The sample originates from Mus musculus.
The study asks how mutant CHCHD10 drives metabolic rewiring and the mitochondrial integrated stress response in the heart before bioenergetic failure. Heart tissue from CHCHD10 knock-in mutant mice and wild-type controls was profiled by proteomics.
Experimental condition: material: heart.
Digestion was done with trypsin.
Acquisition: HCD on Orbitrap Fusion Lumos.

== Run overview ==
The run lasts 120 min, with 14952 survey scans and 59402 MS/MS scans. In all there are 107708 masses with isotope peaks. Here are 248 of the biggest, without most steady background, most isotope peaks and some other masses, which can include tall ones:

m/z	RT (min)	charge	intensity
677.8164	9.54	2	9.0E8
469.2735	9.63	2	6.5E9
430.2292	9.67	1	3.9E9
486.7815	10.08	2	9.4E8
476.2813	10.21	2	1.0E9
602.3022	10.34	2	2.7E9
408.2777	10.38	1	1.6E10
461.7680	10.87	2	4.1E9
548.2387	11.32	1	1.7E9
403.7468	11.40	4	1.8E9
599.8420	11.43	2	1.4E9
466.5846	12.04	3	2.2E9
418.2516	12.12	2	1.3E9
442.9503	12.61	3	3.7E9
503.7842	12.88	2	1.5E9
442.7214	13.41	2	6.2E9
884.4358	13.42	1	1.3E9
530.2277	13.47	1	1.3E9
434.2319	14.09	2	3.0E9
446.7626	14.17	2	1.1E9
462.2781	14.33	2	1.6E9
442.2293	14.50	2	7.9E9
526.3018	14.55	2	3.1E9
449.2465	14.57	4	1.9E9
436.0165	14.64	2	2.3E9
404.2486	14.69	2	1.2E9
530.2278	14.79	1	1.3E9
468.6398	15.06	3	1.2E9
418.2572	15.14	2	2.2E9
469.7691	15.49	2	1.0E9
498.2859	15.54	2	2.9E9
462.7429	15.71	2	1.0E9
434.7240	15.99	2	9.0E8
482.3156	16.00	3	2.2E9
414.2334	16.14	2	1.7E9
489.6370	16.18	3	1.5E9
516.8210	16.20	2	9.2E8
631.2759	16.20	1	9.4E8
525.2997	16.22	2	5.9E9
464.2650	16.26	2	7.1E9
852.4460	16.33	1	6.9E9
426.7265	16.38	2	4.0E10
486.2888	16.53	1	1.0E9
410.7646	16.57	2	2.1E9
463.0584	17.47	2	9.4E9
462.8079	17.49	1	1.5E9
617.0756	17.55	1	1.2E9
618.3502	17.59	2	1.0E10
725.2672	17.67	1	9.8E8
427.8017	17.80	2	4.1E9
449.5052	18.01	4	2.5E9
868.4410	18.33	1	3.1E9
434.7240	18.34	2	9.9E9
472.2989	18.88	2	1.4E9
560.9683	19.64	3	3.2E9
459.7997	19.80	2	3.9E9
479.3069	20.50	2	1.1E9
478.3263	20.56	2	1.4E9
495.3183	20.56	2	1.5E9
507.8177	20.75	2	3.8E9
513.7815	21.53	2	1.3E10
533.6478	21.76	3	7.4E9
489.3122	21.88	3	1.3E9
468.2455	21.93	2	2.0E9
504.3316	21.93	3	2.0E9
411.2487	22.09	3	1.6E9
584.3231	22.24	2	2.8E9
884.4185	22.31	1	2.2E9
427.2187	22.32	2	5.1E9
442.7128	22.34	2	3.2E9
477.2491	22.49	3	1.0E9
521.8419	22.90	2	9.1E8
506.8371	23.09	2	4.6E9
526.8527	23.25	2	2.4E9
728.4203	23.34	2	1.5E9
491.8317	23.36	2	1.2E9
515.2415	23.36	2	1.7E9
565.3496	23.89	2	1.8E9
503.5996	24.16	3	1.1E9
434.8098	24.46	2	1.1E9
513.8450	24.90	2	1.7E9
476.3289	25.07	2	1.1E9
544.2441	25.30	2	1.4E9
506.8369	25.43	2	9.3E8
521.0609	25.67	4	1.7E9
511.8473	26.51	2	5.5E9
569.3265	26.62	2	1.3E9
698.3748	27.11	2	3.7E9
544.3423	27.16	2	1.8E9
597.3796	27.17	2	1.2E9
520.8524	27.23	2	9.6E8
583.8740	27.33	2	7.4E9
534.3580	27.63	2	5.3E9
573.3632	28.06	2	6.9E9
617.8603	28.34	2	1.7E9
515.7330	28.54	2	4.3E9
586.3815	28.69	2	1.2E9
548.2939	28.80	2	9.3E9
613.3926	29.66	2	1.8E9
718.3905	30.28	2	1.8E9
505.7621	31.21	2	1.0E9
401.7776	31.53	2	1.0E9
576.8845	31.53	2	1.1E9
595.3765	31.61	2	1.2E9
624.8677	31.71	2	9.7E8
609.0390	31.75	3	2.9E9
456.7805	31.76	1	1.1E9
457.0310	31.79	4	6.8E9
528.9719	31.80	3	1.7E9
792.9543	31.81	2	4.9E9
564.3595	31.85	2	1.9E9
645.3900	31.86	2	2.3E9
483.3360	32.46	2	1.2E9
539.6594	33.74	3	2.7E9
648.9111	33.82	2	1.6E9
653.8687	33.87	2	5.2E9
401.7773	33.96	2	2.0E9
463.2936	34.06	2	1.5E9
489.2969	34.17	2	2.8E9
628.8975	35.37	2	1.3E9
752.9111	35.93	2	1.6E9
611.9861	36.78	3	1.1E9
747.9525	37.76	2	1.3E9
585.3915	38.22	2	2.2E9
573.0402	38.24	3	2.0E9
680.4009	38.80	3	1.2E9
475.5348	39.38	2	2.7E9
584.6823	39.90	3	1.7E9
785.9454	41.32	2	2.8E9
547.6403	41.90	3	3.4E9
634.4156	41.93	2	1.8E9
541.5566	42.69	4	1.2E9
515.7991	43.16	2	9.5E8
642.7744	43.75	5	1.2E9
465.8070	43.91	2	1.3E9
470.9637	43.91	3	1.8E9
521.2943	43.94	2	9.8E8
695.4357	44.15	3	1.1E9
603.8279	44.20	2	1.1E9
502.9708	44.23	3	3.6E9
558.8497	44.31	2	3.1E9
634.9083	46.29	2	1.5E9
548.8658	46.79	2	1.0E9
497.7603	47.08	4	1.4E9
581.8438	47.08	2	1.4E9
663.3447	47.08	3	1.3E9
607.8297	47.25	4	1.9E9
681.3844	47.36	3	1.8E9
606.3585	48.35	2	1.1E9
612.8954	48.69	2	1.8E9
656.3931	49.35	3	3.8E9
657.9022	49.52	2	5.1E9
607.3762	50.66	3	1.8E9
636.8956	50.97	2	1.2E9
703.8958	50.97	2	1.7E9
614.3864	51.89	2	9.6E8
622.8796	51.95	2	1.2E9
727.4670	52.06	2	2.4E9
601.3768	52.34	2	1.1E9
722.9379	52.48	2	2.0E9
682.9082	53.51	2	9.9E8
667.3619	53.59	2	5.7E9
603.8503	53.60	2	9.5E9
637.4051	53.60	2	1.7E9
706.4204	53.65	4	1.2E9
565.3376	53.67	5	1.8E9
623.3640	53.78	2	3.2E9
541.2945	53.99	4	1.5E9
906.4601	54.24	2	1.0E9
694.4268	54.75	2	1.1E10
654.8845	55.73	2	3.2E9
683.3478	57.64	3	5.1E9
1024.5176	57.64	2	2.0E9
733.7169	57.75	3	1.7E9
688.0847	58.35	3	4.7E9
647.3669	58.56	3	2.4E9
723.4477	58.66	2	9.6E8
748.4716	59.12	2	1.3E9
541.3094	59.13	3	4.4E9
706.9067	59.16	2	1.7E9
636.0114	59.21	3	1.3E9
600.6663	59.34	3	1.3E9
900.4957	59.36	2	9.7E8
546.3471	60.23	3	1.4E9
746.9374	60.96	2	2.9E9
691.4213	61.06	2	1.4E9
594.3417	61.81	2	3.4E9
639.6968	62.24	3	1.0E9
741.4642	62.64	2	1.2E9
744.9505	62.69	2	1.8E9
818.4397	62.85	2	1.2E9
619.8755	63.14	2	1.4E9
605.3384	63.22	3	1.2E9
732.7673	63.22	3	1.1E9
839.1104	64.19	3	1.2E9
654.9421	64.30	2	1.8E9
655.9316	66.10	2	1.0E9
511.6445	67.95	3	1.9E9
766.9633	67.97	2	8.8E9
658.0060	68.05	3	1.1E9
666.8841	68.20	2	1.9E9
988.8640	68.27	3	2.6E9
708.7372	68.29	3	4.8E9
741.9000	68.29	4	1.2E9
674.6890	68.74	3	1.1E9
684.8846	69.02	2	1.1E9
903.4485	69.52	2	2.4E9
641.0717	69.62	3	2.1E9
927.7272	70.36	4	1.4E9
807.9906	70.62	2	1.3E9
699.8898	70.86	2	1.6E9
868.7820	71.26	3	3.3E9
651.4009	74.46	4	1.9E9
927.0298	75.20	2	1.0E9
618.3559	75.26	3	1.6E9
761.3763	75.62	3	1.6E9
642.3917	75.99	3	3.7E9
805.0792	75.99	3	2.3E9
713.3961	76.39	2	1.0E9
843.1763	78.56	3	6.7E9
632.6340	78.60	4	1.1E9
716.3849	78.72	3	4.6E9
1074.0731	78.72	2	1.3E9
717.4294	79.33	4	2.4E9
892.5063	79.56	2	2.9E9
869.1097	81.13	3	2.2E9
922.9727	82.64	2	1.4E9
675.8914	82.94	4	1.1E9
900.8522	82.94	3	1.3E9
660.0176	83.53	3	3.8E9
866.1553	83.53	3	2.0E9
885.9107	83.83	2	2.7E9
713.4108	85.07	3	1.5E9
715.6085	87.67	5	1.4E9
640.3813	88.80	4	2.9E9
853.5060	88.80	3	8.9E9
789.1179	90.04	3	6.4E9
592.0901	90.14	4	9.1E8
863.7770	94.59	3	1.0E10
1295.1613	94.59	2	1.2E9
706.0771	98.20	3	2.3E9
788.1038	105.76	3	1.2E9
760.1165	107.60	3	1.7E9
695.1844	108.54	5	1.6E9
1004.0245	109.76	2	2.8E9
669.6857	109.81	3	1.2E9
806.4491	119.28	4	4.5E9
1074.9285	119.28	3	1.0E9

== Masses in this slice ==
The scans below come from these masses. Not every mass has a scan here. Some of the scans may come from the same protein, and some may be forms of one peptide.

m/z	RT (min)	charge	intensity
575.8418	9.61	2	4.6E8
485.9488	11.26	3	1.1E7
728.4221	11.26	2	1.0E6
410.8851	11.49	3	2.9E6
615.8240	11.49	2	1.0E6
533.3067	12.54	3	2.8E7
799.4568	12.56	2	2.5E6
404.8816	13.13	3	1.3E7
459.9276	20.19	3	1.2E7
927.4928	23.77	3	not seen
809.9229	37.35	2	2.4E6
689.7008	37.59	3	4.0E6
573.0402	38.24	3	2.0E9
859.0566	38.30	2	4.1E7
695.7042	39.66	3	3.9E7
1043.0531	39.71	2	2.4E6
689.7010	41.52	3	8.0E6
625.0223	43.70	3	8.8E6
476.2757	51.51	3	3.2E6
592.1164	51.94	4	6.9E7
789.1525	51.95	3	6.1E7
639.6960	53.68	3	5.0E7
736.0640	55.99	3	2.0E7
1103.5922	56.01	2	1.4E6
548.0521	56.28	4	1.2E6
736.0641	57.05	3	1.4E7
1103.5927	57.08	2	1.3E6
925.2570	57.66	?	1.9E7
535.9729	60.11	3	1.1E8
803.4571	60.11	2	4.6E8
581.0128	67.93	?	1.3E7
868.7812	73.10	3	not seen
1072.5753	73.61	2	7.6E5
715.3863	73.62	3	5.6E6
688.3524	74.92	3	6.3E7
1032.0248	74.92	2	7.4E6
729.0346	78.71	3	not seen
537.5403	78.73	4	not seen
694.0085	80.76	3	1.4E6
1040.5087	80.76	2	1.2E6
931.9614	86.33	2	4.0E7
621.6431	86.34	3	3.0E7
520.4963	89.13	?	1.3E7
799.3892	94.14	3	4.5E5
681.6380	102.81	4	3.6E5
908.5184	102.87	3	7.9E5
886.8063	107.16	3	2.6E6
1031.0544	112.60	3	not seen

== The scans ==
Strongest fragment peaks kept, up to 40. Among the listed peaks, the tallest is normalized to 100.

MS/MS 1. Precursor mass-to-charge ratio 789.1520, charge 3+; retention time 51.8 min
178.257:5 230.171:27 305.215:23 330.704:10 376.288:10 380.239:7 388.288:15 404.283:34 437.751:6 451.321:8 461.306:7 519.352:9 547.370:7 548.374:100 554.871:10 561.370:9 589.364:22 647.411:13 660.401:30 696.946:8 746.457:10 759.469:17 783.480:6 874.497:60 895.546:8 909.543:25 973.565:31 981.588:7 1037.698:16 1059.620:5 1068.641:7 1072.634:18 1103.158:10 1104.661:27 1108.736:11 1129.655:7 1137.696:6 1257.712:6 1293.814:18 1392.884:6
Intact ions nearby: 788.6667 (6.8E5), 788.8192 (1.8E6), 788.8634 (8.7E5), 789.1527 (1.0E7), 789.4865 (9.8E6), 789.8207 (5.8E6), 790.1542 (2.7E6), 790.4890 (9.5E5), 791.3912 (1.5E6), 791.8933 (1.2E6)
Assigned peaks: y1 (451.321); y2 (548.374); y4 (1037.698); y4^2 (519.352); y5 (1108.736); y5^2 (554.871); y7 (1293.814); y7^2 (647.411); y8 (1392.884); y8^2 (696.946); y14^2 (981.588); b1 (404.283); b2 (461.306); b3 (589.364); b4 (660.401); b5 (759.469); b6 (874.497); b7 (973.565); b8 (1072.634); b9 (1129.655); b10 (1257.712); b13^2 (909.543); a1 (376.288); a3 (561.370); p-NH3^3 (783.480); intact tag (305.215)
Top hit: (+304.21)-VGQAVDVVGQAGK(+304.21)PK(+304.21)
Confidence in the match: 0.99
Alternative assignments: none
Source protein: 26S proteasome non-ATPase regulatory subunit 2 (Psmd2, Q8VDM4)

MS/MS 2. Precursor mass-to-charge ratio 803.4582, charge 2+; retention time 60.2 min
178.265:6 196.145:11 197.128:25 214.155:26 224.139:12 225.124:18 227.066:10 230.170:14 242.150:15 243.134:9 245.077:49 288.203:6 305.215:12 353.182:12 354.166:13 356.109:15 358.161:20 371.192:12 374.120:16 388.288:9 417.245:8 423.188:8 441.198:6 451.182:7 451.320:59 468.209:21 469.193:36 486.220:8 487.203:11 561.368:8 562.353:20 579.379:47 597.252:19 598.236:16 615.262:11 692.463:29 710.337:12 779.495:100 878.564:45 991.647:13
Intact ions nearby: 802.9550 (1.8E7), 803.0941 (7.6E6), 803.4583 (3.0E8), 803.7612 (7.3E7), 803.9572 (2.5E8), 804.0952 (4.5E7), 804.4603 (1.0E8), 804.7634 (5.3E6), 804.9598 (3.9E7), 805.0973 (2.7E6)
Assigned peaks: y1 (451.320); y2 (579.379); y3 (692.463); y4 (779.495); y5 (878.564); y6 (991.647); b2 (242.150); b3 (371.192); b4 (486.220); b5 (615.262); y2-H2O (561.368); y2-NH3 (562.353); b2-H2O (224.139); b2-NH3 (225.124); b3-H2O (353.182); b3-NH3 (354.166); b4-H2O (468.209); b4-NH3 (469.193); b5-H2O (597.252); b5-NH3 (598.236); b6-H2O (710.337); a2 (214.155); internal ED-H2O (227.066); internal LE (243.134); internal ED (245.077); internal EDE-H2O (356.109); internal LED (358.161); internal EDE (374.120); internal LEDE (487.203); intact tag (305.215)
Top hit: QLEDELVSLQK(+304.21)
Confidence in the match: 0.99
Alternative assignments: none
Source protein: Tropomyosin alpha-1 chain (Tpm1, P58771)

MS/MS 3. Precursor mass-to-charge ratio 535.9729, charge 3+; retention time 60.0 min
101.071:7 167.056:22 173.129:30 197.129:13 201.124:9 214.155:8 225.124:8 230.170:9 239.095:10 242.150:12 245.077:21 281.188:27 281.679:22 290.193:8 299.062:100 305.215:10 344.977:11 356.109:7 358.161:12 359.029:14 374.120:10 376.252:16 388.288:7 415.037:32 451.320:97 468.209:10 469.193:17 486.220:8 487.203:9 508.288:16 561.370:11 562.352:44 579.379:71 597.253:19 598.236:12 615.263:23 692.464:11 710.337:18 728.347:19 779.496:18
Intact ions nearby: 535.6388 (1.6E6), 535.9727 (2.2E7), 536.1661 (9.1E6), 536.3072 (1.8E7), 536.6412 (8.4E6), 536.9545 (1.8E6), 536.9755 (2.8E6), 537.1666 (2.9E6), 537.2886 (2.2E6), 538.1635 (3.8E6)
The same neutral mass as scan 2, in a different charge state and at about the same time. Recurring here: that scan's b2, b4, b5, y1, y2, y3 and y4.
Assigned peaks: y1 (451.320); y2 (579.379); y2^2 (290.193); y3 (692.464); y4 (779.496); b2 (242.150); b4 (486.220); b5 (615.263); b6 (728.347); y2-H2O (561.370); y2-NH3 (562.352); y2-NH3^2 (281.679); b2-NH3 (225.124); b4-H2O (468.209); b4-NH3 (469.193); b5-H2O (597.253); b5-NH3 (598.236); b6-H2O (710.337); a1 (101.071); a2 (214.155); internal SL-CO (173.129); internal SL (201.124); internal ED (245.077); internal EDE-H2O (356.109); internal LED (358.161); internal EDE (374.120); internal LEDE (487.203); intact tag (305.215)
Top hit: QLEDELVSLQK(+304.21)
Confidence in the match: 0.99
Alternative assignments: none
Source protein: Tropomyosin alpha-1 chain (Tpm1, P58771)

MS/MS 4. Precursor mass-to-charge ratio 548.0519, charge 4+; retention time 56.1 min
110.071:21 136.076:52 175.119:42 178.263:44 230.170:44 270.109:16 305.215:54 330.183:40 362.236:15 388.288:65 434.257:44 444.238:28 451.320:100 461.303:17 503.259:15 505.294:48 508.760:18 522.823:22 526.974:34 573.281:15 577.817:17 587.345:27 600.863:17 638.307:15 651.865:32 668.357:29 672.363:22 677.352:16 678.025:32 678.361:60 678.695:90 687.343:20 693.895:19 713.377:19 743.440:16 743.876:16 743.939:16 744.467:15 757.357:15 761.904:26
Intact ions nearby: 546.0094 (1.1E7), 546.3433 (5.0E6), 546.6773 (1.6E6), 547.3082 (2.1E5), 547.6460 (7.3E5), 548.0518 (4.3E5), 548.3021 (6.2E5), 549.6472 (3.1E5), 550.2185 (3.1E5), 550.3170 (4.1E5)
Assigned peaks: y1 (175.119); y4 (503.259); y5^2 (330.183); y7^2 (444.238); y8^2 (508.760); y9^2 (573.281); y11^2 (687.343); y12^2 (743.876); b6^2 (522.823); b7^2 (587.345); b8^2 (651.865); b14^3 (672.363); y6-NH3 (757.357); intact tag (305.215)
Top hit: (+304.21)-RIQ(+0.98)LVEEELDRAQER
Confidence in the match: 0.95
Alternative assignments: none
Source protein: Tropomyosin alpha-1 chain (Tpm1, P58771) (or a close relative)

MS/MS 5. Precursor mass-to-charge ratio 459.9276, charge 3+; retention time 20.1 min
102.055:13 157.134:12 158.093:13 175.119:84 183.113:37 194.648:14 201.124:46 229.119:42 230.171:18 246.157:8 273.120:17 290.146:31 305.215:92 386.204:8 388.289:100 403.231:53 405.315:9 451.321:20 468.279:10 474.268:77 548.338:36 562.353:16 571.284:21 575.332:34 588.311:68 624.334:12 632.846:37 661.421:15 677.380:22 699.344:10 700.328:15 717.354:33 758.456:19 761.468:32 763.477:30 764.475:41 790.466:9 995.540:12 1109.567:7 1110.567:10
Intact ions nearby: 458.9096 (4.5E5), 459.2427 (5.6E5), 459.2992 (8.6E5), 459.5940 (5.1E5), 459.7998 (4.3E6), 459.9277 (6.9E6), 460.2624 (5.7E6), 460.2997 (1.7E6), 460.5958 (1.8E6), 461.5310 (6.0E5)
Assigned peaks: y1 (175.119); y2 (290.146); y3 (403.231); y4 (474.268); y5 (588.311); y6 (717.354); y7^2 (575.332); y8^2 (632.846); b2 (229.119); b3 (661.421); b4 (790.466); y1-NH3 (158.093); y2-NH3 (273.120); y3-NH3 (386.204); y5-NH3 (571.284); y6-H2O (699.344); y6-NH3 (700.328); y8-NH3^2 (624.334); a2 (201.124); internal DK(+304.21) (548.338); internal K(+304.21)E (562.353); internal DK(+304.21)E (677.380); Imm-E (102.055); intact tag (305.215)
Top hit: LDK(+304.21)ENAIDR
Confidence in the match: 0.50
Alternative assignments: LDK(+304.21)ENALDR, probability 0.50
Source protein: Tropomyosin alpha-1 chain (Tpm1, P58771) (or a close relative)

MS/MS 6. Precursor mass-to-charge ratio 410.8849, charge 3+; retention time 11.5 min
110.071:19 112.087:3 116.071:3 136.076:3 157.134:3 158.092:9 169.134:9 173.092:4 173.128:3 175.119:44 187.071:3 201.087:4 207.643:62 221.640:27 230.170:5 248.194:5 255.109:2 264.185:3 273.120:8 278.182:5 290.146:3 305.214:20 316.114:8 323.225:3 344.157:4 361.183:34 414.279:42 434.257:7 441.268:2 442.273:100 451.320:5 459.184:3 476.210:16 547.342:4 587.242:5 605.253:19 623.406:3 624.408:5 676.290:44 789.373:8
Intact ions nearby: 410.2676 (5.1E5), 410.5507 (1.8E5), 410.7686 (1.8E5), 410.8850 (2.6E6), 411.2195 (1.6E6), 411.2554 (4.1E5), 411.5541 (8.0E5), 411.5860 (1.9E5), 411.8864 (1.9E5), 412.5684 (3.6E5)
Assigned peaks: y1 (175.119); y2 (290.146); y3 (361.183); y4 (476.210); y5 (605.253); y6 (676.290); y7 (789.373); b1 (442.273); b1^2 (221.640); b2^2 (278.182); y1-NH3 (158.092); y2-NH3 (273.120); y3-NH3 (344.157); y4-NH3 (459.184); y5-H2O (587.242); a1 (414.279); internal AE-CO (173.092); internal DA (187.071); internal AE (201.087); internal AED (316.114); Imm-H (110.071); Imm-R-NH3 (112.087); intact tag (305.214)
Top hit: (+304.21)-HIAEDADR
Confidence in the match: 0.99
Alternative assignments: none
Source protein: Tropomyosin alpha-1 chain (Tpm1, P58771)

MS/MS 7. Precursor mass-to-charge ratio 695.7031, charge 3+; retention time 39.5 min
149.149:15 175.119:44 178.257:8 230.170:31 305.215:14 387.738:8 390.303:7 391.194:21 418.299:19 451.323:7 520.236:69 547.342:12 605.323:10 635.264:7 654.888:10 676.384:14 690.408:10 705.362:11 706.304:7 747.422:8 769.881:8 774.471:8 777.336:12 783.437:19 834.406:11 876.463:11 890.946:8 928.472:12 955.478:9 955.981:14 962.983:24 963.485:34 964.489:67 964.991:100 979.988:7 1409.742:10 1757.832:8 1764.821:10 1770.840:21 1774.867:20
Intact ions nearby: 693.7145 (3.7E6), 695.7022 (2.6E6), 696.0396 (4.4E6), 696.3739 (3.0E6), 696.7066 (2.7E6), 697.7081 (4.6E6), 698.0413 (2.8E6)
Assigned peaks: y1 (175.119); y3 (391.194); y4 (520.236); y5 (635.264); y6 (706.304); y7 (777.336); y8^2 (605.323); y10^2 (705.362); y11^2 (769.881); y12^2 (834.406); b1 (418.299); b2 (547.342); b3 (676.384); b4 (747.422); b5 (876.463); b6^2 (654.888); b7^2 (690.408); b9^2 (783.437); a1 (390.303); intact tag (305.215)
Top hit: (+304.21)-LEEAEK(+304.21)AADESER
Confidence in the match: 0.99
Alternative assignments: none
Source protein: Tropomyosin alpha-1 chain (Tpm1, P58771) (or a close relative)

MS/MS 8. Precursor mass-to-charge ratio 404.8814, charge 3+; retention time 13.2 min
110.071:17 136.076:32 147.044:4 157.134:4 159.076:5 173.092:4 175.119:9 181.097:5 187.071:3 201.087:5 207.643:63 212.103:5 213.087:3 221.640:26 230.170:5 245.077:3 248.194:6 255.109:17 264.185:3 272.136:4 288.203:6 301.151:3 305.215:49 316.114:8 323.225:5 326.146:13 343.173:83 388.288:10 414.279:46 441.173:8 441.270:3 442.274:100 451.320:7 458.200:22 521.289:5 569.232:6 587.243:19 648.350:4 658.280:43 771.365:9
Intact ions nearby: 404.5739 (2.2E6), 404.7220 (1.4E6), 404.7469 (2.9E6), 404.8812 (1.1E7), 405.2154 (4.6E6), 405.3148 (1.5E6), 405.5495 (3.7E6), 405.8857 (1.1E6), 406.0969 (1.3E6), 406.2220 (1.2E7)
Against scan 6, this peptide measures about 18.01 Da lighter. The peaks in common include scan 6's b1, b1^2 and y1. Shifted by that mass: scan 6's y2 to 272.136, y3 to 343.173, y4 to 458.200, y5 to 587.243, y6 to 658.280.
Assigned peaks: y1 (175.119); y2 (272.136); y3 (343.173); y4 (458.200); y5 (587.243); y6 (658.280); y7 (771.365); b1 (442.274); b1^2 (221.640); y2-NH3 (255.109); y3-NH3 (326.146); y4-NH3 (441.173); y5-H2O (569.232); a1 (414.279); internal DA-CO (159.076); internal AE-CO (173.092); internal DA (187.071); internal AE (201.087); internal ED (245.077); internal AED (316.114); Imm-H (110.071); intact tag (305.215)
Top hit: (+304.21)-HIAEDAD(-18.01)R
Confidence in the match: 0.90
Alternative assignments: none
Source protein: Tropomyosin alpha-1 chain (Tpm1, P58771)

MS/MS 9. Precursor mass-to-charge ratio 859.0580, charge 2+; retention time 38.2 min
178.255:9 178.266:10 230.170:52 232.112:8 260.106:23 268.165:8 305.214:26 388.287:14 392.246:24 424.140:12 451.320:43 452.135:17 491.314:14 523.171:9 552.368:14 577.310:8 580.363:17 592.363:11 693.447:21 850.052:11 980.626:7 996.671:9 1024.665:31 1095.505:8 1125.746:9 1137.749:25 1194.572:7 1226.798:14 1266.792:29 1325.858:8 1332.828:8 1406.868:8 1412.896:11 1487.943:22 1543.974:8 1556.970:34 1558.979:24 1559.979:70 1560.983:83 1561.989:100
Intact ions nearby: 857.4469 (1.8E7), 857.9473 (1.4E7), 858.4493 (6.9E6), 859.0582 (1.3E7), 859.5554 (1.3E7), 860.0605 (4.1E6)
Assigned peaks: y1 (451.320); y2 (580.363); y3 (693.447); y4 (1125.746); y5 (1226.798); y6 (1325.858); b1 (392.246); b2 (491.314); b3 (592.363); b4 (1024.665); b5 (1137.749); b6 (1266.792); a4 (996.671); p-H2O^2 (850.052); intact tag (305.214)
Top hit: (+304.21)-SVTK(+304.21)LEK(+304.21)
Confidence in the match: 0.99
Alternative assignments: none
Source protein: Tropomyosin alpha-1 chain (Tpm1, P58771)

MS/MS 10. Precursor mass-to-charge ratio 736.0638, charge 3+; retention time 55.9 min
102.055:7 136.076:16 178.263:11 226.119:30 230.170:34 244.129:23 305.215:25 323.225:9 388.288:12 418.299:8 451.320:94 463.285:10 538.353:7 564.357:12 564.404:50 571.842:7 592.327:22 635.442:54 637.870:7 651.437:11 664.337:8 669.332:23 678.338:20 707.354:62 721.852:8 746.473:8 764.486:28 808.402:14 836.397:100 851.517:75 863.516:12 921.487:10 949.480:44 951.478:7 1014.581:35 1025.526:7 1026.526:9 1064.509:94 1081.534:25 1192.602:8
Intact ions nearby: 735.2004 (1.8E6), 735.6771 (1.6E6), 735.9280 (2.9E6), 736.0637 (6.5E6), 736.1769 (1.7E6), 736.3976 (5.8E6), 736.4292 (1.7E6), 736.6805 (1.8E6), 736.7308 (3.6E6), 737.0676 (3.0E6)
Assigned peaks: y1 (451.320); y2 (564.404); y3 (635.442); y4 (764.486); y5 (851.517); y6 (1014.581); b8 (1192.602); b9^2 (678.338); b10^2 (721.852); y4-H2O (746.473); b9-H2O^2 (669.332); Imm-E (102.055); Imm-Y (136.076); intact tag (305.215)
Top hit: GTEDELDK(+304.21)YSEALK(+304.21)
Confidence in the match: 0.90
Alternative assignments: none
Source protein: Tropomyosin alpha-1 chain (Tpm1, P58771) (or a close relative)

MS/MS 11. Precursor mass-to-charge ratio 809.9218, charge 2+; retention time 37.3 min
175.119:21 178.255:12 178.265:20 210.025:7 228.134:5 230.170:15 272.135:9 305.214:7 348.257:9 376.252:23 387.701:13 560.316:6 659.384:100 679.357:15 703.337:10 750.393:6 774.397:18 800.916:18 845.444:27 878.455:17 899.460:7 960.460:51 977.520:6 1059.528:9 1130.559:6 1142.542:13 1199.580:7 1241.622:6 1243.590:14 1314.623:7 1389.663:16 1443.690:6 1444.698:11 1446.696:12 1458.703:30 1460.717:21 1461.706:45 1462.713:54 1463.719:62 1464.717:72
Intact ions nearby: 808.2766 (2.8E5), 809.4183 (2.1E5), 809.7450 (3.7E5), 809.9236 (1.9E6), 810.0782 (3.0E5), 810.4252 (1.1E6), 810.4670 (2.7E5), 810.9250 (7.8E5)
Assigned peaks: y1 (175.119); y5 (560.316); y6 (659.384); y11 (1142.542); y12 (1243.590); b1 (376.252); b5 (774.397); b7 (960.460); b8 (1059.528); b9 (1130.559); y2-NH3 (272.135); b10-H2O (1199.580); a1 (348.257); p-H2O^2 (800.916); internal LN (228.134); intact tag (305.214)
Top hit: (+304.21)-ATD(-18.01)AEADVASLNR
Confidence in the match: 0.50
Alternative assignments: (+304.21)-ATDAE(-18.01)ADVASLNR, probability 0.30
Source protein: Tropomyosin alpha-1 chain (Tpm1, P58771) (or a close relative)

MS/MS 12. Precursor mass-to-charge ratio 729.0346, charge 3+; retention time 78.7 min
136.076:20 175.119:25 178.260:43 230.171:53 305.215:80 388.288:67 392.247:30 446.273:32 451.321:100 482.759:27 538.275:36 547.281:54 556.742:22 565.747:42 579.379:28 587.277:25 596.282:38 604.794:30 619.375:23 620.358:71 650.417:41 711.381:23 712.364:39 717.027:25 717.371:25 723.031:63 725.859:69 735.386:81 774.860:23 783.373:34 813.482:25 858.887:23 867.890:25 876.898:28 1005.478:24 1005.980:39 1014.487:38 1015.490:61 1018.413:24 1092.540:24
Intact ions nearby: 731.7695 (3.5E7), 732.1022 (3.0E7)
Assigned peaks: -
Top hit: no reliable match

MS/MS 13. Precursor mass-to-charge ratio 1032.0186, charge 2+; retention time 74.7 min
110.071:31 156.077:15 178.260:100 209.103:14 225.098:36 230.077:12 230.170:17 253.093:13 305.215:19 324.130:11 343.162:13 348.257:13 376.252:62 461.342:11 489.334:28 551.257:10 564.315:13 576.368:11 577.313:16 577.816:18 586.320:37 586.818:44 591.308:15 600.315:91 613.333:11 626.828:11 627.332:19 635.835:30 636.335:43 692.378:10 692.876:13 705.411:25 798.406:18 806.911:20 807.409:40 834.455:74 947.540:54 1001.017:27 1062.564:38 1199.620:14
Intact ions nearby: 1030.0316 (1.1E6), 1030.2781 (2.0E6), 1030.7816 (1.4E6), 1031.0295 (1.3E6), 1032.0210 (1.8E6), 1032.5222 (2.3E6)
Assigned peaks: b1 (376.252); b2 (489.334); b3 (576.368); b4 (705.411); b5 (834.455); b6 (947.540); b7 (1062.564); b8 (1199.620); b8^2 (600.315); b9^2 (635.835); b10^2 (692.378); b12^2 (806.911); b8-H2O^2 (591.308); b9-H2O^2 (626.828); b12-NH3^2 (798.406); a1 (348.257); a2 (461.342); internal HA (209.103); internal DH-CO (225.098); internal ND (230.077); internal DH (253.093); internal DHA (324.130); internal LND (343.162); Imm-H (110.071); intact tag (305.215); b9^2 iso1 (636.335); b10^2 iso1 (692.876)
Top hit: (+304.21)-AISEELDHALNDMTSI
Confidence in the match: 0.99
Alternative assignments: none
Source protein: Tropomyosin alpha-1 chain (Tpm1, P58771)

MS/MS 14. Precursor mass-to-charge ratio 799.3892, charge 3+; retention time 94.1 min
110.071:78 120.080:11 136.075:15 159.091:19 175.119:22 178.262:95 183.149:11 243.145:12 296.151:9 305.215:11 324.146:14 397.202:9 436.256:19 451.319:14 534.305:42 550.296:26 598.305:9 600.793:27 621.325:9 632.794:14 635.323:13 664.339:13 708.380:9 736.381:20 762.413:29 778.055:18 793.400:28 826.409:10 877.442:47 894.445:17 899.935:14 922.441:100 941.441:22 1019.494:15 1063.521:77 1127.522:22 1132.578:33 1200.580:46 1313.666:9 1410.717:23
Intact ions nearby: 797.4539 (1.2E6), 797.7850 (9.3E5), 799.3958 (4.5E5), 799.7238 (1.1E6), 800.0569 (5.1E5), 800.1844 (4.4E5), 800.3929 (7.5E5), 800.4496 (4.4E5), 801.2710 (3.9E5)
Assigned peaks: y1 (175.119); y4 (598.305); y6 (826.409); y7 (941.441); y8 (1127.522); y9^2 (632.794); b1 (436.256); b2 (550.296); b3 (736.381); b4 (793.400); b5 (922.441); b6 (1019.494); b7 (1132.578); b8^2 (635.323); b12^2 (899.935); y4-CH4SO (534.305); y6-CH4SO (762.413); y7-CH4SO (877.442); y8-CH4SO (1063.521); y9-CH4SO (1200.580); y9-CH4SO^2 (600.793); y10-CH4SO (1313.666); y11-CH4SO (1410.717); a3 (708.380); a5 (894.445); p-CH4SO^3 (778.055); internal HW-CO (296.151); internal HW (324.146); Imm-H (110.071); Imm-Y (136.075); Imm-W (159.091); intact tag (305.215)
Top hit: (+304.21)-MNWGEPIHWDLDM(+15.99)YIR
Confidence in the match: 0.99
Alternative assignments: none
Source protein: NADH dehydrogenase [ubiquinone] 1 beta subcomplex subunit 8, mitochondrial (Ndufb8, Q9D6J5)

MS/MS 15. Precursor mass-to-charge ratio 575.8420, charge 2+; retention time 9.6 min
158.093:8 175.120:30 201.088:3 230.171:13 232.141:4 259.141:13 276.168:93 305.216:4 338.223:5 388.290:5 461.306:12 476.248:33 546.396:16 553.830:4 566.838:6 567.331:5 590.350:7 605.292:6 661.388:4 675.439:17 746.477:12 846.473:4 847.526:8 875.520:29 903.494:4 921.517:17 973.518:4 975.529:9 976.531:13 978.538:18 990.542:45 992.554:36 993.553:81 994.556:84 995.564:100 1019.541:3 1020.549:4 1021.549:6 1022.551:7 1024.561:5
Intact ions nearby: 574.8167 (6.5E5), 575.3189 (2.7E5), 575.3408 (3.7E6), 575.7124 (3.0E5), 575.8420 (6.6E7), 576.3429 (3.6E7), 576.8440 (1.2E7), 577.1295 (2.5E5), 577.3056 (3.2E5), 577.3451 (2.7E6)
Assigned peaks: y1 (175.120); y2 (276.168); y4 (476.248); y5 (605.292); b2 (546.396); b3 (675.439); b4 (746.477); b5 (875.520); y1-NH3 (158.093); y2-NH3 (259.141); a5 (847.526); p-H2O^2 (566.838); p-NH3^2 (567.331); intact tag (305.216)
Top hit: LK(+304.21)EAETR
Confidence in the match: 0.98
Alternative assignments: none
Source protein: Tropomyosin alpha-1 chain (Tpm1, P58771) (or a close relative)

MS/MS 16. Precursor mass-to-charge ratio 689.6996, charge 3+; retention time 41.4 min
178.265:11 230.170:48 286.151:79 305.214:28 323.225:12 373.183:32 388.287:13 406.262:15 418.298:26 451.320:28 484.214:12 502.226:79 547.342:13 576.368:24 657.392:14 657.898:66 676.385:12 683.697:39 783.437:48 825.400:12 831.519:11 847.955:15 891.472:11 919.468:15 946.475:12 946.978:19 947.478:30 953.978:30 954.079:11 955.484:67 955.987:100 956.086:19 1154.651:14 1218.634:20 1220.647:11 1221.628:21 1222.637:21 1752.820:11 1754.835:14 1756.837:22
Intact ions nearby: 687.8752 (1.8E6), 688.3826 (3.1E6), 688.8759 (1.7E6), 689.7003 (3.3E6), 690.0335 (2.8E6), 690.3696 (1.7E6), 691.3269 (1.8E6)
Compared with scan 7, the neutral mass is about 18.01 Da lighter. Shared peaks include that scan's b1, b2, b3 and b9^2. Moved by the same mass, divided by the ion's charge: that scan's y3 to 373.183, y4 to 502.226, y12^2 to 825.400.
Assigned peaks: y2 (286.151); y3 (373.183); y4 (502.226); y12^2 (825.400); b1 (418.298); b2 (547.342); b3 (676.385); b9^2 (783.437); b10^2 (847.955); b11^2 (891.472); y4-H2O (484.214); p-H2O^3 (683.697); intact tag (305.214)
Top hit: (+304.21)-LEEAEK(+304.21)AADESE(-18.01)R
Confidence in the match: 0.80
Alternative assignments: (+304.21)-LEEAEK(+304.21)AADES(-18.01)ER, probability 0.05
Source protein: Tropomyosin alpha-1 chain (Tpm1, P58771) (or a close relative)

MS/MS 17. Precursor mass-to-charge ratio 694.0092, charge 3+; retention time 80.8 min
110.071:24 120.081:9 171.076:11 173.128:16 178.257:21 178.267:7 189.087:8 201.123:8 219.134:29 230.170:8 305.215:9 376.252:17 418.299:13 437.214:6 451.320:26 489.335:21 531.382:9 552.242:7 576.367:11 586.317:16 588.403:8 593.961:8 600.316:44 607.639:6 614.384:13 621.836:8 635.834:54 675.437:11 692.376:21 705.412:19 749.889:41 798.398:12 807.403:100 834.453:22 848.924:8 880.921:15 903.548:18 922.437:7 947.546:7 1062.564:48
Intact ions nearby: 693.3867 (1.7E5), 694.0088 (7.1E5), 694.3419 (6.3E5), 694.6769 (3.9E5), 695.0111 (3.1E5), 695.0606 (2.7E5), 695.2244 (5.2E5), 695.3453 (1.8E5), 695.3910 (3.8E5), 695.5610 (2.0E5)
Relative to scan 13, the neutral mass is about 16.98 Da heavier. Shared peaks include scan 13's b3, b4, b5, b6, b7, b8^2, b9^2 and b10^2.
Assigned peaks: y2 (219.134); b1 (376.252); b2 (489.335); b3 (576.367); b4 (705.412); b5 (834.453); b6 (947.546); b7 (1062.564); b8^2 (600.316); b9^2 (635.834); b10^2 (692.376); b11^2 (749.889); b12^2 (807.403); b13^2 (880.921); y2-H2O (201.123); b12-H2O^2 (798.398); b14-H2O^2 (922.437); internal TS-H2O (171.076); internal TS (189.087); internal LDHA (437.214); Imm-H (110.071); intact tag (305.215)
Top hit: (+304.21)-AISEELDHALN(+0.98)DM(+15.99)TSI
Confidence in the match: 0.99
Alternative assignments: none
Source protein: Tropomyosin alpha-1 chain (Tpm1, P58771)

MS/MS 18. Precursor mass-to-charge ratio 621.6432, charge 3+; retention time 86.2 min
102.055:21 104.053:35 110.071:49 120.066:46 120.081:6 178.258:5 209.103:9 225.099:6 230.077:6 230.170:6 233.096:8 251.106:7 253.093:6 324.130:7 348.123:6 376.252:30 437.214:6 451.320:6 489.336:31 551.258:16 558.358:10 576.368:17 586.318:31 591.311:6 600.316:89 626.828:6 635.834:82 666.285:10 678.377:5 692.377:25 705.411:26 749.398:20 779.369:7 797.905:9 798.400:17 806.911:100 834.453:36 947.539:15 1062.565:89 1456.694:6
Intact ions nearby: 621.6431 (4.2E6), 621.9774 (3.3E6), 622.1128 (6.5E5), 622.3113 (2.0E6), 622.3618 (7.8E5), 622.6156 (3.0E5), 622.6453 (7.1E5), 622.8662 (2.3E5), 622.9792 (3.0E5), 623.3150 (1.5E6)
Relative to scan 13, the neutral mass is about 200.11 Da lighter. The peaks in common include scan 13's b4, b5, b6, b7, b8^2, b9^2, b10^2 and b12^2.
Assigned peaks: y1 (120.066); y2 (251.106); b1 (376.252); b2 (489.336); b3 (576.368); b4 (705.411); b5 (834.453); b6 (947.539); b7 (1062.565); b8^2 (600.316); b9^2 (635.834); b10^2 (692.377); b11^2 (749.398); b12^2 (806.911); y1-H2O (102.055); y2-H2O (233.096); y3-H2O (348.123); b3-H2O (558.358); b8-H2O^2 (591.311); b9-H2O^2 (626.828); b12-H2O^2 (797.905); b12-NH3^2 (798.400); internal HA (209.103); internal DH-CO (225.099); internal ND (230.077); internal DH (253.093); internal DHA (324.130); internal LDHA (437.214); Imm-M (104.053); Imm-H (110.071)
Top hit: (+304.21)-AISEELDHALNDMT
Confidence in the match: 0.99
Alternative assignments: none
Source protein: Tropomyosin alpha-1 chain (Tpm1, P58771)

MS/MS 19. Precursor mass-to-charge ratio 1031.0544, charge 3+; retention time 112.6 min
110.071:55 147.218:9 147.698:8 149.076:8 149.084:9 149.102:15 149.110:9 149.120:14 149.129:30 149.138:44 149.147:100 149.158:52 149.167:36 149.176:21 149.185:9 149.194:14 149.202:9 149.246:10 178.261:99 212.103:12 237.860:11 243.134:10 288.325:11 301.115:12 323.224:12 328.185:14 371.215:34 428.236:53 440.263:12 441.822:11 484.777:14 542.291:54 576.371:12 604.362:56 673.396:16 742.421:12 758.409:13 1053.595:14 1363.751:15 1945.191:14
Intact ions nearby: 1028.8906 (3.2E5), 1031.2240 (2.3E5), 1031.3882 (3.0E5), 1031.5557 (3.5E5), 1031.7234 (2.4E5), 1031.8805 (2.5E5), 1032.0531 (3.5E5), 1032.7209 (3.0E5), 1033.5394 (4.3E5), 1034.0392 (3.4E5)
Assigned peaks: -
Top hit: none found

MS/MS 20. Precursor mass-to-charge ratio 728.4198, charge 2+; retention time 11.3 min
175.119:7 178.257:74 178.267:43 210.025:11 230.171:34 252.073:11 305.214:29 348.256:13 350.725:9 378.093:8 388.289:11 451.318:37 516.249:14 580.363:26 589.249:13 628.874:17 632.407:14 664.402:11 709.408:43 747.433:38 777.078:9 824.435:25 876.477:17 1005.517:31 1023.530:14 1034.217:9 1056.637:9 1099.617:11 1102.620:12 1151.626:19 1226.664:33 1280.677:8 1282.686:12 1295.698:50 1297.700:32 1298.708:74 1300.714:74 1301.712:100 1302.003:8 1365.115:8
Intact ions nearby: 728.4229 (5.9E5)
Assigned peaks: y1 (451.318); y2 (580.363); y3 (709.408); y4 (824.435); y5^2 (628.874); b3 (632.407); b4 (747.433); b5 (876.477); b6 (1005.517); intact tag (305.214)
Top hit: AQK(+304.21)DEEK(+304.21)
Confidence in the match: 0.98
Alternative assignments: none
Source protein: Tropomyosin alpha-1 chain (Tpm1, P58771)

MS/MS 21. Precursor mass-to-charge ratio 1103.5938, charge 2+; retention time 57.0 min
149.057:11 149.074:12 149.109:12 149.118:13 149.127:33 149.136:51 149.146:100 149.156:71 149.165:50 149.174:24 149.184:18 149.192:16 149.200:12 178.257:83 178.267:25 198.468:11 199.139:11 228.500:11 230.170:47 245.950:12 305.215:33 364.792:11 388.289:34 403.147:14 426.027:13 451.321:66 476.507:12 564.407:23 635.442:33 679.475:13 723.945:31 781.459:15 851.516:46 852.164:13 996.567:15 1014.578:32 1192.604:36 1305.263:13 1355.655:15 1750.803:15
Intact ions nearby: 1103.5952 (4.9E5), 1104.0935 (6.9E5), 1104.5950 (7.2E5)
Same neutral mass as scan 10, in a different charge state. The peaks in common include scan 10's b8, y1, y2, y3, y5 and y6.
Assigned peaks: y1 (451.321); y2 (564.407); y3 (635.442); y5 (851.516); y6 (1014.578); y7^2 (723.945); y8^2 (781.459); b4 (403.147); b8 (1192.604); b9 (1355.655); y6-H2O (996.567); intact tag (305.215)
Top hit: GTEDELDK(+304.21)YSEALK(+304.21)
Confidence in the match: 0.99
Alternative assignments: none
Source protein: Tropomyosin alpha-1 chain (Tpm1, P58771) (or a close relative)

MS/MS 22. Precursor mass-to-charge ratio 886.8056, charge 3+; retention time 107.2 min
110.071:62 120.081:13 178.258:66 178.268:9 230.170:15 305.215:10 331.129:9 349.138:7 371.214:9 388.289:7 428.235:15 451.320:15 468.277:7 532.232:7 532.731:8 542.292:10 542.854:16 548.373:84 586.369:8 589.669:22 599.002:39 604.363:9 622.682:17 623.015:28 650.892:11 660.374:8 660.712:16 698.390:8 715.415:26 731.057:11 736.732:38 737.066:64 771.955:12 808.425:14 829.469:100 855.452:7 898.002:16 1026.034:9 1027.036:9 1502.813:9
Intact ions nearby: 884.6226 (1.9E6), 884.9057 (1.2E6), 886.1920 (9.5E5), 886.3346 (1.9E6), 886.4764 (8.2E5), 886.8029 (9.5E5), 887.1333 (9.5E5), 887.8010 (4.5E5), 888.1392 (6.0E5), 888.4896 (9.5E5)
Assigned peaks: b1 (468.277); b4^2 (542.854); b5^2 (586.369); b6^2 (650.892); b7^2 (715.415); b8^2 (771.955); b9^2 (829.469); b10^2 (898.002); Imm-H (110.071); intact tag (305.215)
Top hit: (+304.21)-YK(+304.21)AISEELDHALNDMTSI
Confidence in the match: 0.90
Alternative assignments: none
Source protein: Tropomyosin alpha-1 chain (Tpm1, P58771)

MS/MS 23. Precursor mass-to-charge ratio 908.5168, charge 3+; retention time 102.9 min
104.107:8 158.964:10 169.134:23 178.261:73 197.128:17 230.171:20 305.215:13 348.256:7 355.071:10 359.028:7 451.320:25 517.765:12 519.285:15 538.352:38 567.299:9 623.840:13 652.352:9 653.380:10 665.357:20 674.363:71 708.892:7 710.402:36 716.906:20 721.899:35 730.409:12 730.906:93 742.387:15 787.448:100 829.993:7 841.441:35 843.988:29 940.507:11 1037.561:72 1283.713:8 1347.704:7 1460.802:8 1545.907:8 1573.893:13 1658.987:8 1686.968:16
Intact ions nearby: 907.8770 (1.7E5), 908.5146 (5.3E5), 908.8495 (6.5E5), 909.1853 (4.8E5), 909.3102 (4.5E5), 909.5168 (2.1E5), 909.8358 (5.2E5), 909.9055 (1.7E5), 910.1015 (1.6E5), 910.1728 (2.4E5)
Assigned peaks: y1 (451.320); y2 (538.352); y3 (653.380); y4 (710.402); y5 (841.441); y6 (940.507); y7 (1037.561); y7^2 (519.285); b7^2 (517.765); b8^2 (567.299); b9^2 (623.840); b10^2 (674.363); b11 (1460.802); b11^2 (730.906); b12 (1573.893); b12^2 (787.448); b13 (1686.968); b13^2 (843.988); b10-H2O^2 (665.357); b11-H2O^2 (721.899); a1 (348.256); a13 (1658.987); internal PV-CO (169.134); internal PV (197.128); intact tag (305.215)
Top hit: (+304.21)-AGSNREDVLTLLLPVMGDSK(+304.21)
Confidence in the match: 0.99
Alternative assignments: none
Source protein: 26S proteasome non-ATPase regulatory subunit 2 (Psmd2, Q8VDM4)

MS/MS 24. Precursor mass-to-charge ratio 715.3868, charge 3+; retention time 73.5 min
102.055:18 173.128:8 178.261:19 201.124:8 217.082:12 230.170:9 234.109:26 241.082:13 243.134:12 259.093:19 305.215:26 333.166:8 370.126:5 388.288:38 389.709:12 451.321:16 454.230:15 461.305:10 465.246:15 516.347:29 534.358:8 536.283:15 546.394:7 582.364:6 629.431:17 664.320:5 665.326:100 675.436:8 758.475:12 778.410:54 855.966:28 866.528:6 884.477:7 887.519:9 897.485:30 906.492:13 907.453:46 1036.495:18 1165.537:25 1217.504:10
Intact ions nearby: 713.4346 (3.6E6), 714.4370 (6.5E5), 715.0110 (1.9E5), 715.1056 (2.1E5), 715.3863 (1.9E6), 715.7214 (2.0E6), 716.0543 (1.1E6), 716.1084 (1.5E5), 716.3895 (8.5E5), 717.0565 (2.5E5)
Assigned peaks: y2 (234.109); y5 (866.528); b1 (465.246); b2 (536.283); b3 (665.326); b4 (778.410); b5 (907.453); b6 (1036.495); b7 (1165.537); b9^2 (855.966); b10^2 (906.492); y2-NH3 (217.082); b10-H2O^2 (897.485); internal TV-CO (173.128); internal TV (201.124); internal EE-H2O (241.082); internal EL (243.134); internal EE (259.093); internal K(+304.21)T-H2O (516.347); internal K(+304.21)T (534.358); internal LK(+304.21) (546.394); internal ELK(+304.21) (675.436); Imm-E (102.055); intact tag (305.215)
Top hit: (+304.21)-C(+57.02)AELEEELK(+304.21)TVTN
Confidence in the match: 0.99
Alternative assignments: none
Source protein: Tropomyosin alpha-1 chain (Tpm1, P58771)

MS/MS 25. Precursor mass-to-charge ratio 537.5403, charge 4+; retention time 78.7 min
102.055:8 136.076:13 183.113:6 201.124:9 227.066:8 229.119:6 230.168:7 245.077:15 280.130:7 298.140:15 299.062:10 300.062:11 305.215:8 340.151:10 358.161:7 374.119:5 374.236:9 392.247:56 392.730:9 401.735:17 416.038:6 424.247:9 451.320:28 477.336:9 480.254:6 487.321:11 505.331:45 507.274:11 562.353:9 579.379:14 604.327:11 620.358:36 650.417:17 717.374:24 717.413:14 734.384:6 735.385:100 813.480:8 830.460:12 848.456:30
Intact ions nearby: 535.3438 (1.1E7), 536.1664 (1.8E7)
Assigned peaks: y1 (451.320); y2 (579.379); y3 (650.417); y4 (813.480); b1 (392.247); b2 (505.331); b3 (620.358); b4 (735.385); y2-NH3 (562.353); b2-H2O (487.321); b4-H2O (717.374); b5-H2O (830.460); a2 (477.336); internal ID-CO (201.124); internal ED-H2O (227.066); internal ID (229.119); internal ED (245.077); internal DLE-H2O (340.151); internal DLE (358.161); internal EDE (374.119); Imm-E (102.055); Imm-Y (136.076); intact tag (305.215)
Top hit: (+304.21)-SIDDLEDELYAQK(+304.21)
Confidence in the match: 0.99
Alternative assignments: none
Source protein: Tropomyosin alpha-1 chain (Tpm1, P58771)

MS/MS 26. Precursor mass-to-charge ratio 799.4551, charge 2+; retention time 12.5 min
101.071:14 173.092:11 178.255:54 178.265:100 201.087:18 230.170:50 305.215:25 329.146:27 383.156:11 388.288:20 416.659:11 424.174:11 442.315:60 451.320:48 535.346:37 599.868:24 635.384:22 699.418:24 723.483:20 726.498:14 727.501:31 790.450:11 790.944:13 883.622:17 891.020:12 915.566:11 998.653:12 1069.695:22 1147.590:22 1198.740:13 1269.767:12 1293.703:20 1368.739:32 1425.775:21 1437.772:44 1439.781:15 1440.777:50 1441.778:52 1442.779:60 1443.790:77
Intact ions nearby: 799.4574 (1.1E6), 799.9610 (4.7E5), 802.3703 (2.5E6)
Assigned peaks: y1 (451.320); y2 (883.622); y3 (998.653); y4 (1069.695); y4^2 (535.346); y5 (1198.740); y5^2 (599.868); y6 (1269.767); y6^2 (635.384); y7^2 (699.418); b2 (201.087); b3 (329.146); b8 (1147.590); b4-NH3 (383.156); a2 (173.092); p-H2O^2 (790.450); p-NH3^2 (790.944); Imm-Q (101.071); intact tag (305.215)
Top hit: AEQAEADK(+304.21)K(+304.21)
Confidence in the match: 0.99
Alternative assignments: none
Source protein: Tropomyosin alpha-1 chain (Tpm1, P58771) (or a close relative)

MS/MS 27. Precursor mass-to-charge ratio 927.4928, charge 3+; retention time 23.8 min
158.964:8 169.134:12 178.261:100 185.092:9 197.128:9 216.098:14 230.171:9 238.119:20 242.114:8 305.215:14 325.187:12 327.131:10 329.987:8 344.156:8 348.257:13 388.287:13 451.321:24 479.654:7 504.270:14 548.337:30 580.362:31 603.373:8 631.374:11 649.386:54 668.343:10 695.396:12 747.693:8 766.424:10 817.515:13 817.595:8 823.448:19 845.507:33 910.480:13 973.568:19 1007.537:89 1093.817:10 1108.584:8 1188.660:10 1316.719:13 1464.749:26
Assigned peaks: y1 (451.321); y2 (580.362); y3 (695.396); y4 (766.424); y5 (823.448); y6 (910.480); y7 (1007.537); y7^2 (504.270); y8 (1108.584); y12 (1464.749); b2 (548.337); b3 (649.386); b5 (845.507); b6 (973.568); b8 (1188.660); b9 (1316.719); b3-H2O (631.374); a5 (817.515); internal PV-CO (169.134); internal PS (185.092); internal PV (197.128); internal QS (216.098); internal PSG (242.114); internal PVQ (325.187); internal QSQ (344.156); intact tag (305.215)
Top hit: DK(+304.21)TPVQSQQPSATTPSGADEK(+304.21)
Confidence in the match: 0.99
Alternative assignments: none
Source protein: 26S proteasome non-ATPase regulatory subunit 2 (Psmd2, Q8VDM4)

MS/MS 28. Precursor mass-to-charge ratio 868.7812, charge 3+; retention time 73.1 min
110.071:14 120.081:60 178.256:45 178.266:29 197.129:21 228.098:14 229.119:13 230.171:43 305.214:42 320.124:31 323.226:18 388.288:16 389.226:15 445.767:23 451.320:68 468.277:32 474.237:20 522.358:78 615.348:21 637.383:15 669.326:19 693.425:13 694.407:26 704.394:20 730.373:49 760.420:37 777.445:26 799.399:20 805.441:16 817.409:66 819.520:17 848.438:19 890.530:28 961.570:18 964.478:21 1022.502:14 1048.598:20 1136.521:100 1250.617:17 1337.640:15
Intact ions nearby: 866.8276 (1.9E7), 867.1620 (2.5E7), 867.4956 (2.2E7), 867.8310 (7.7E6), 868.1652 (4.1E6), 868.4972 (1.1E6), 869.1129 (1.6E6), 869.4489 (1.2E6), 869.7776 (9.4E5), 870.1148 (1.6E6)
Assigned peaks: -
Top hit: not identified
Some peaks fit a peptide that may have been co-isolated: (+304.21)-YFDSFGDLSSASAIM(+15.99)GNAK(+304.21)/3 at m/z 869.11, with y1 (451.320); y2 (522.358); b2 (615.348); y4 (693.425); b3 (730.373); b4 (817.409); b5 (964.478); b7 (1136.521)

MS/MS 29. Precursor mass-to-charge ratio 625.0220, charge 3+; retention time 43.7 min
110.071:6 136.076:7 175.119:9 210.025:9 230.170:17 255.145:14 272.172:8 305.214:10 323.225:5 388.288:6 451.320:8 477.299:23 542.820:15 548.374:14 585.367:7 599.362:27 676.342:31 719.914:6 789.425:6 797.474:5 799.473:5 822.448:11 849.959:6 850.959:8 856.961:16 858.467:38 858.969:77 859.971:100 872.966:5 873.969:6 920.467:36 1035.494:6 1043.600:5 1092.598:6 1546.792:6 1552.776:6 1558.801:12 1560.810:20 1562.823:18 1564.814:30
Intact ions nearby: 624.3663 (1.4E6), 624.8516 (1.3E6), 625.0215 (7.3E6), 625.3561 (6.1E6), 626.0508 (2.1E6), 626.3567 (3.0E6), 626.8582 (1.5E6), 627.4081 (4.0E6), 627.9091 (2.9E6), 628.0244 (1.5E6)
Assigned peaks: y1 (175.119); y2 (272.172); y6 (676.342); y7 (789.425); y8 (920.467); y9 (1035.494); b3^2 (477.299); b4^2 (542.820); b5^2 (599.362); b8^2 (719.914); y2-NH3 (255.145); Imm-Y (136.076); intact tag (305.214)
Top hit: (+304.21)-TK(+304.21)DMLPGSYPR
Confidence in the match: 0.99
Alternative assignments: none
Source protein: NADH dehydrogenase [ubiquinone] 1 beta subcomplex subunit 8, mitochondrial (Ndufb8, Q9D6J5)

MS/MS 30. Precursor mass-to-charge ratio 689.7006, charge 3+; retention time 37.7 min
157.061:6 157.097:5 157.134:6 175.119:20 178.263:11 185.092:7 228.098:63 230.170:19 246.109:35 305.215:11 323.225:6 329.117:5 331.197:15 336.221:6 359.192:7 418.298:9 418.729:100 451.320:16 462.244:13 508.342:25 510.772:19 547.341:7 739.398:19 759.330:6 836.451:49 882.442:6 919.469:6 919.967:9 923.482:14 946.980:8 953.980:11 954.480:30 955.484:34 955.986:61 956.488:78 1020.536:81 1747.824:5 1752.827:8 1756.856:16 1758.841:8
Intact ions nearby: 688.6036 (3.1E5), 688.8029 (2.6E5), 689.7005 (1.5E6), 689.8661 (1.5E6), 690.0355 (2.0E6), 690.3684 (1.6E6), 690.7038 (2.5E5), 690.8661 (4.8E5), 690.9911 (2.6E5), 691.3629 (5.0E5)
Assigned peaks: y1 (175.119); y7 (759.330); b1 (418.298); b2 (547.341); intact tag (305.215)
Top hit: (+304.21)-LEEAEK(+304.21)AAD(-18.01)ESER
Confidence in the match: 0.15
Alternative assignments: (+304.21)-LEEAEK(+304.21)AADES(-18.01)ER, probability 0.10; (+304.21)-LEEAEK(+304.21)AADE(-18.01)SER, probability 0.10; (+304.21)-LEEAEK(+304.21)AADESE(-18.01)R, probability 0.10
Source protein: Tropomyosin alpha-1 chain (Tpm1, P58771) (or a close relative), if the peptide is right

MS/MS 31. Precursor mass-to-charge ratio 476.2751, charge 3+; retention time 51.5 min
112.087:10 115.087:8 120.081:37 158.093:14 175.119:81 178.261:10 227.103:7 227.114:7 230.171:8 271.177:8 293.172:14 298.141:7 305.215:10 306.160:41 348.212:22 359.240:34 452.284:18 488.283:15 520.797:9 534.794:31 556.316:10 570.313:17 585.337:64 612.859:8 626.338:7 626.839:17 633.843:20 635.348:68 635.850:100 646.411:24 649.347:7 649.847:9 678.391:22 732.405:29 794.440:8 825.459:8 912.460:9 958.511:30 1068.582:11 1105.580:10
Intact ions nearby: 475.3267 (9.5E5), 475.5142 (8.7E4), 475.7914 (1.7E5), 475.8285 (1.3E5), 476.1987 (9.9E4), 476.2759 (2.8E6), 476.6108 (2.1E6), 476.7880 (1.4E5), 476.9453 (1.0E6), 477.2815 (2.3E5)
Assigned peaks: y1 (175.119); y3 (359.240); y4 (488.283); y5 (585.337); y5^2 (293.172); y6 (732.405); b1 (452.284); b3^2 (348.212); b6 (1068.582); b6^2 (534.794); b7^2 (570.313); y1-NH3 (158.093); y2-NH3 (271.177); y8-NH3 (958.511); b3-NH3 (678.391); b4-NH3 (825.459); internal PE (227.103); internal PEA (298.141); Imm-R-NH3 (112.087); Imm-F (120.081); intact tag (305.215)
Top hit: (+304.21)-FSRFPEALR
Confidence in the match: 0.99
Alternative assignments: none
Source protein: 26S proteasome non-ATPase regulatory subunit 2 (Psmd2, Q8VDM4)

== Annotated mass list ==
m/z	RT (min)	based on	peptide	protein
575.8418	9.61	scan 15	LK(+304.21)EAETR	Tpm1 (or a close relative)
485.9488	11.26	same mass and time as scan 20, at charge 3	AQK(+304.21)DEEK(+304.21)	Tpm1
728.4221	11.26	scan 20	AQK(+304.21)DEEK(+304.21)	Tpm1
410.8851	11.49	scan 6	(+304.21)-HIAEDADR	Tpm1
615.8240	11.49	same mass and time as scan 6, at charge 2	(+304.21)-HIAEDADR	Tpm1
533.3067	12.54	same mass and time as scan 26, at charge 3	AEQAEADK(+304.21)K(+304.21)	Tpm1 (or a close relative)
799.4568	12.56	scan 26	AEQAEADK(+304.21)K(+304.21)	Tpm1 (or a close relative)
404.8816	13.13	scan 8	(+304.21)-HIAEDAD(-18.01)R	Tpm1
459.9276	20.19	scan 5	LDK(+304.21)ENAIDR (I or L uncertain)	Tpm1 (or a close relative)
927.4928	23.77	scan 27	DK(+304.21)TPVQSQQPSATTPSGADEK(+304.21)	Psmd2
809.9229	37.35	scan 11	(+304.21)-ATD(-18.01)AEADVASLNR (site uncertain)	Tpm1 (or a close relative)
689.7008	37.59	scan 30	(+304.21)-LEEAEK(+304.21)AAD(-18.01)ESER (only a guess)	Tpm1 (or a close relative), if the peptide is right
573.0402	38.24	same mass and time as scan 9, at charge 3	(+304.21)-SVTK(+304.21)LEK(+304.21)	Tpm1
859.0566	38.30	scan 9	(+304.21)-SVTK(+304.21)LEK(+304.21)	Tpm1
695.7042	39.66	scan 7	(+304.21)-LEEAEK(+304.21)AADESER	Tpm1 (or a close relative)
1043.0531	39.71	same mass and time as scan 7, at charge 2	(+304.21)-LEEAEK(+304.21)AADESER	Tpm1 (or a close relative)
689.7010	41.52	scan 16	(+304.21)-LEEAEK(+304.21)AADESE(-18.01)R (site uncertain)	Tpm1 (or a close relative)
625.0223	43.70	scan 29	(+304.21)-TK(+304.21)DMLPGSYPR	Ndufb8
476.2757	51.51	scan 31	(+304.21)-FSRFPEALR	Psmd2
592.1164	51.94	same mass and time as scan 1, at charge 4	(+304.21)-VGQAVDVVGQAGK(+304.21)PK(+304.21)	Psmd2
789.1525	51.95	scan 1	(+304.21)-VGQAVDVVGQAGK(+304.21)PK(+304.21)	Psmd2
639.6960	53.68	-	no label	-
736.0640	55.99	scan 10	GTEDELDK(+304.21)YSEALK(+304.21)	Tpm1 (or a close relative)
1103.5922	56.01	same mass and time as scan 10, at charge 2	GTEDELDK(+304.21)YSEALK(+304.21)	Tpm1 (or a close relative)
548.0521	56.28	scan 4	(+304.21)-RIQ(+0.98)LVEEELDRAQER	Tpm1 (or a close relative)
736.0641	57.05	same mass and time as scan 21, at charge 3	GTEDELDK(+304.21)YSEALK(+304.21)	Tpm1 (or a close relative)
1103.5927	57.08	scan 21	GTEDELDK(+304.21)YSEALK(+304.21)	Tpm1 (or a close relative)
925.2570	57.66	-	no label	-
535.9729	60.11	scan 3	QLEDELVSLQK(+304.21)	Tpm1
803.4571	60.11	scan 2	QLEDELVSLQK(+304.21)	Tpm1
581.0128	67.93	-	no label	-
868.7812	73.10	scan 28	no label	-
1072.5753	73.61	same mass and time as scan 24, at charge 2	(+304.21)-C(+57.02)AELEEELK(+304.21)TVTN	Tpm1
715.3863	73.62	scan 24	(+304.21)-C(+57.02)AELEEELK(+304.21)TVTN	Tpm1
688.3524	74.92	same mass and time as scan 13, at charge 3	(+304.21)-AISEELDHALNDMTSI	Tpm1
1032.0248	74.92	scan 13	(+304.21)-AISEELDHALNDMTSI	Tpm1
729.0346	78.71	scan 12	no label	-
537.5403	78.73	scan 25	(+304.21)-SIDDLEDELYAQK(+304.21)	Tpm1
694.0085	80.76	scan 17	(+304.21)-AISEELDHALN(+0.98)DM(+15.99)TSI	Tpm1
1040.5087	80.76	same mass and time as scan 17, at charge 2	(+304.21)-AISEELDHALN(+0.98)DM(+15.99)TSI	Tpm1
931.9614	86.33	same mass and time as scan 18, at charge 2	(+304.21)-AISEELDHALNDMT	Tpm1
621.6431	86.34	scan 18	(+304.21)-AISEELDHALNDMT	Tpm1
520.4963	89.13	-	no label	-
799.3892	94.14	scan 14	(+304.21)-MNWGEPIHWDLDM(+15.99)YIR	Ndufb8
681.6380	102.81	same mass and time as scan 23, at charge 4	(+304.21)-AGSNREDVLTLLLPVMGDSK(+304.21)	Psmd2
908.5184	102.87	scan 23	(+304.21)-AGSNREDVLTLLLPVMGDSK(+304.21)	Psmd2
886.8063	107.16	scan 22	(+304.21)-YK(+304.21)AISEELDHALNDMTSI	Tpm1
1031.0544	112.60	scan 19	no label	-

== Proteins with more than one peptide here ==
- Scans 1, 23, 27 and 31: 4 peptides of 26S proteasome non-ATPase regulatory subunit 2 (Psmd2, Q8VDM4). These scans cover residues 7-27, 259-267, 490-509 and 846-860 of its 908 residues.
- Scans 2, 3, 4, 5, 6, 7, 8, 9, 10, 11, 13, 15, 16, 17, 18, 20, 21, 22, 24, 25 and 26: 16 peptides of Tropomyosin alpha-1 chain (Tpm1, P58771). These scans cover residues 13-30, 38-48, 52-65, 78-105, 113-125, 134-140, 153-160, 190-202, 232-238, 245-264 and 267-284 of its 284 residues. 7 of the peptides could also come from a close relative. Scan 30 may belong here too.
- Scans 14 and 29: 2 peptides of NADH dehydrogenase [ubiquinone] 1 beta subcomplex subunit 8, mitochondrial (Ndufb8, Q9D6J5). These scans cover residues 33-43 and 99-114 of its 186 residues.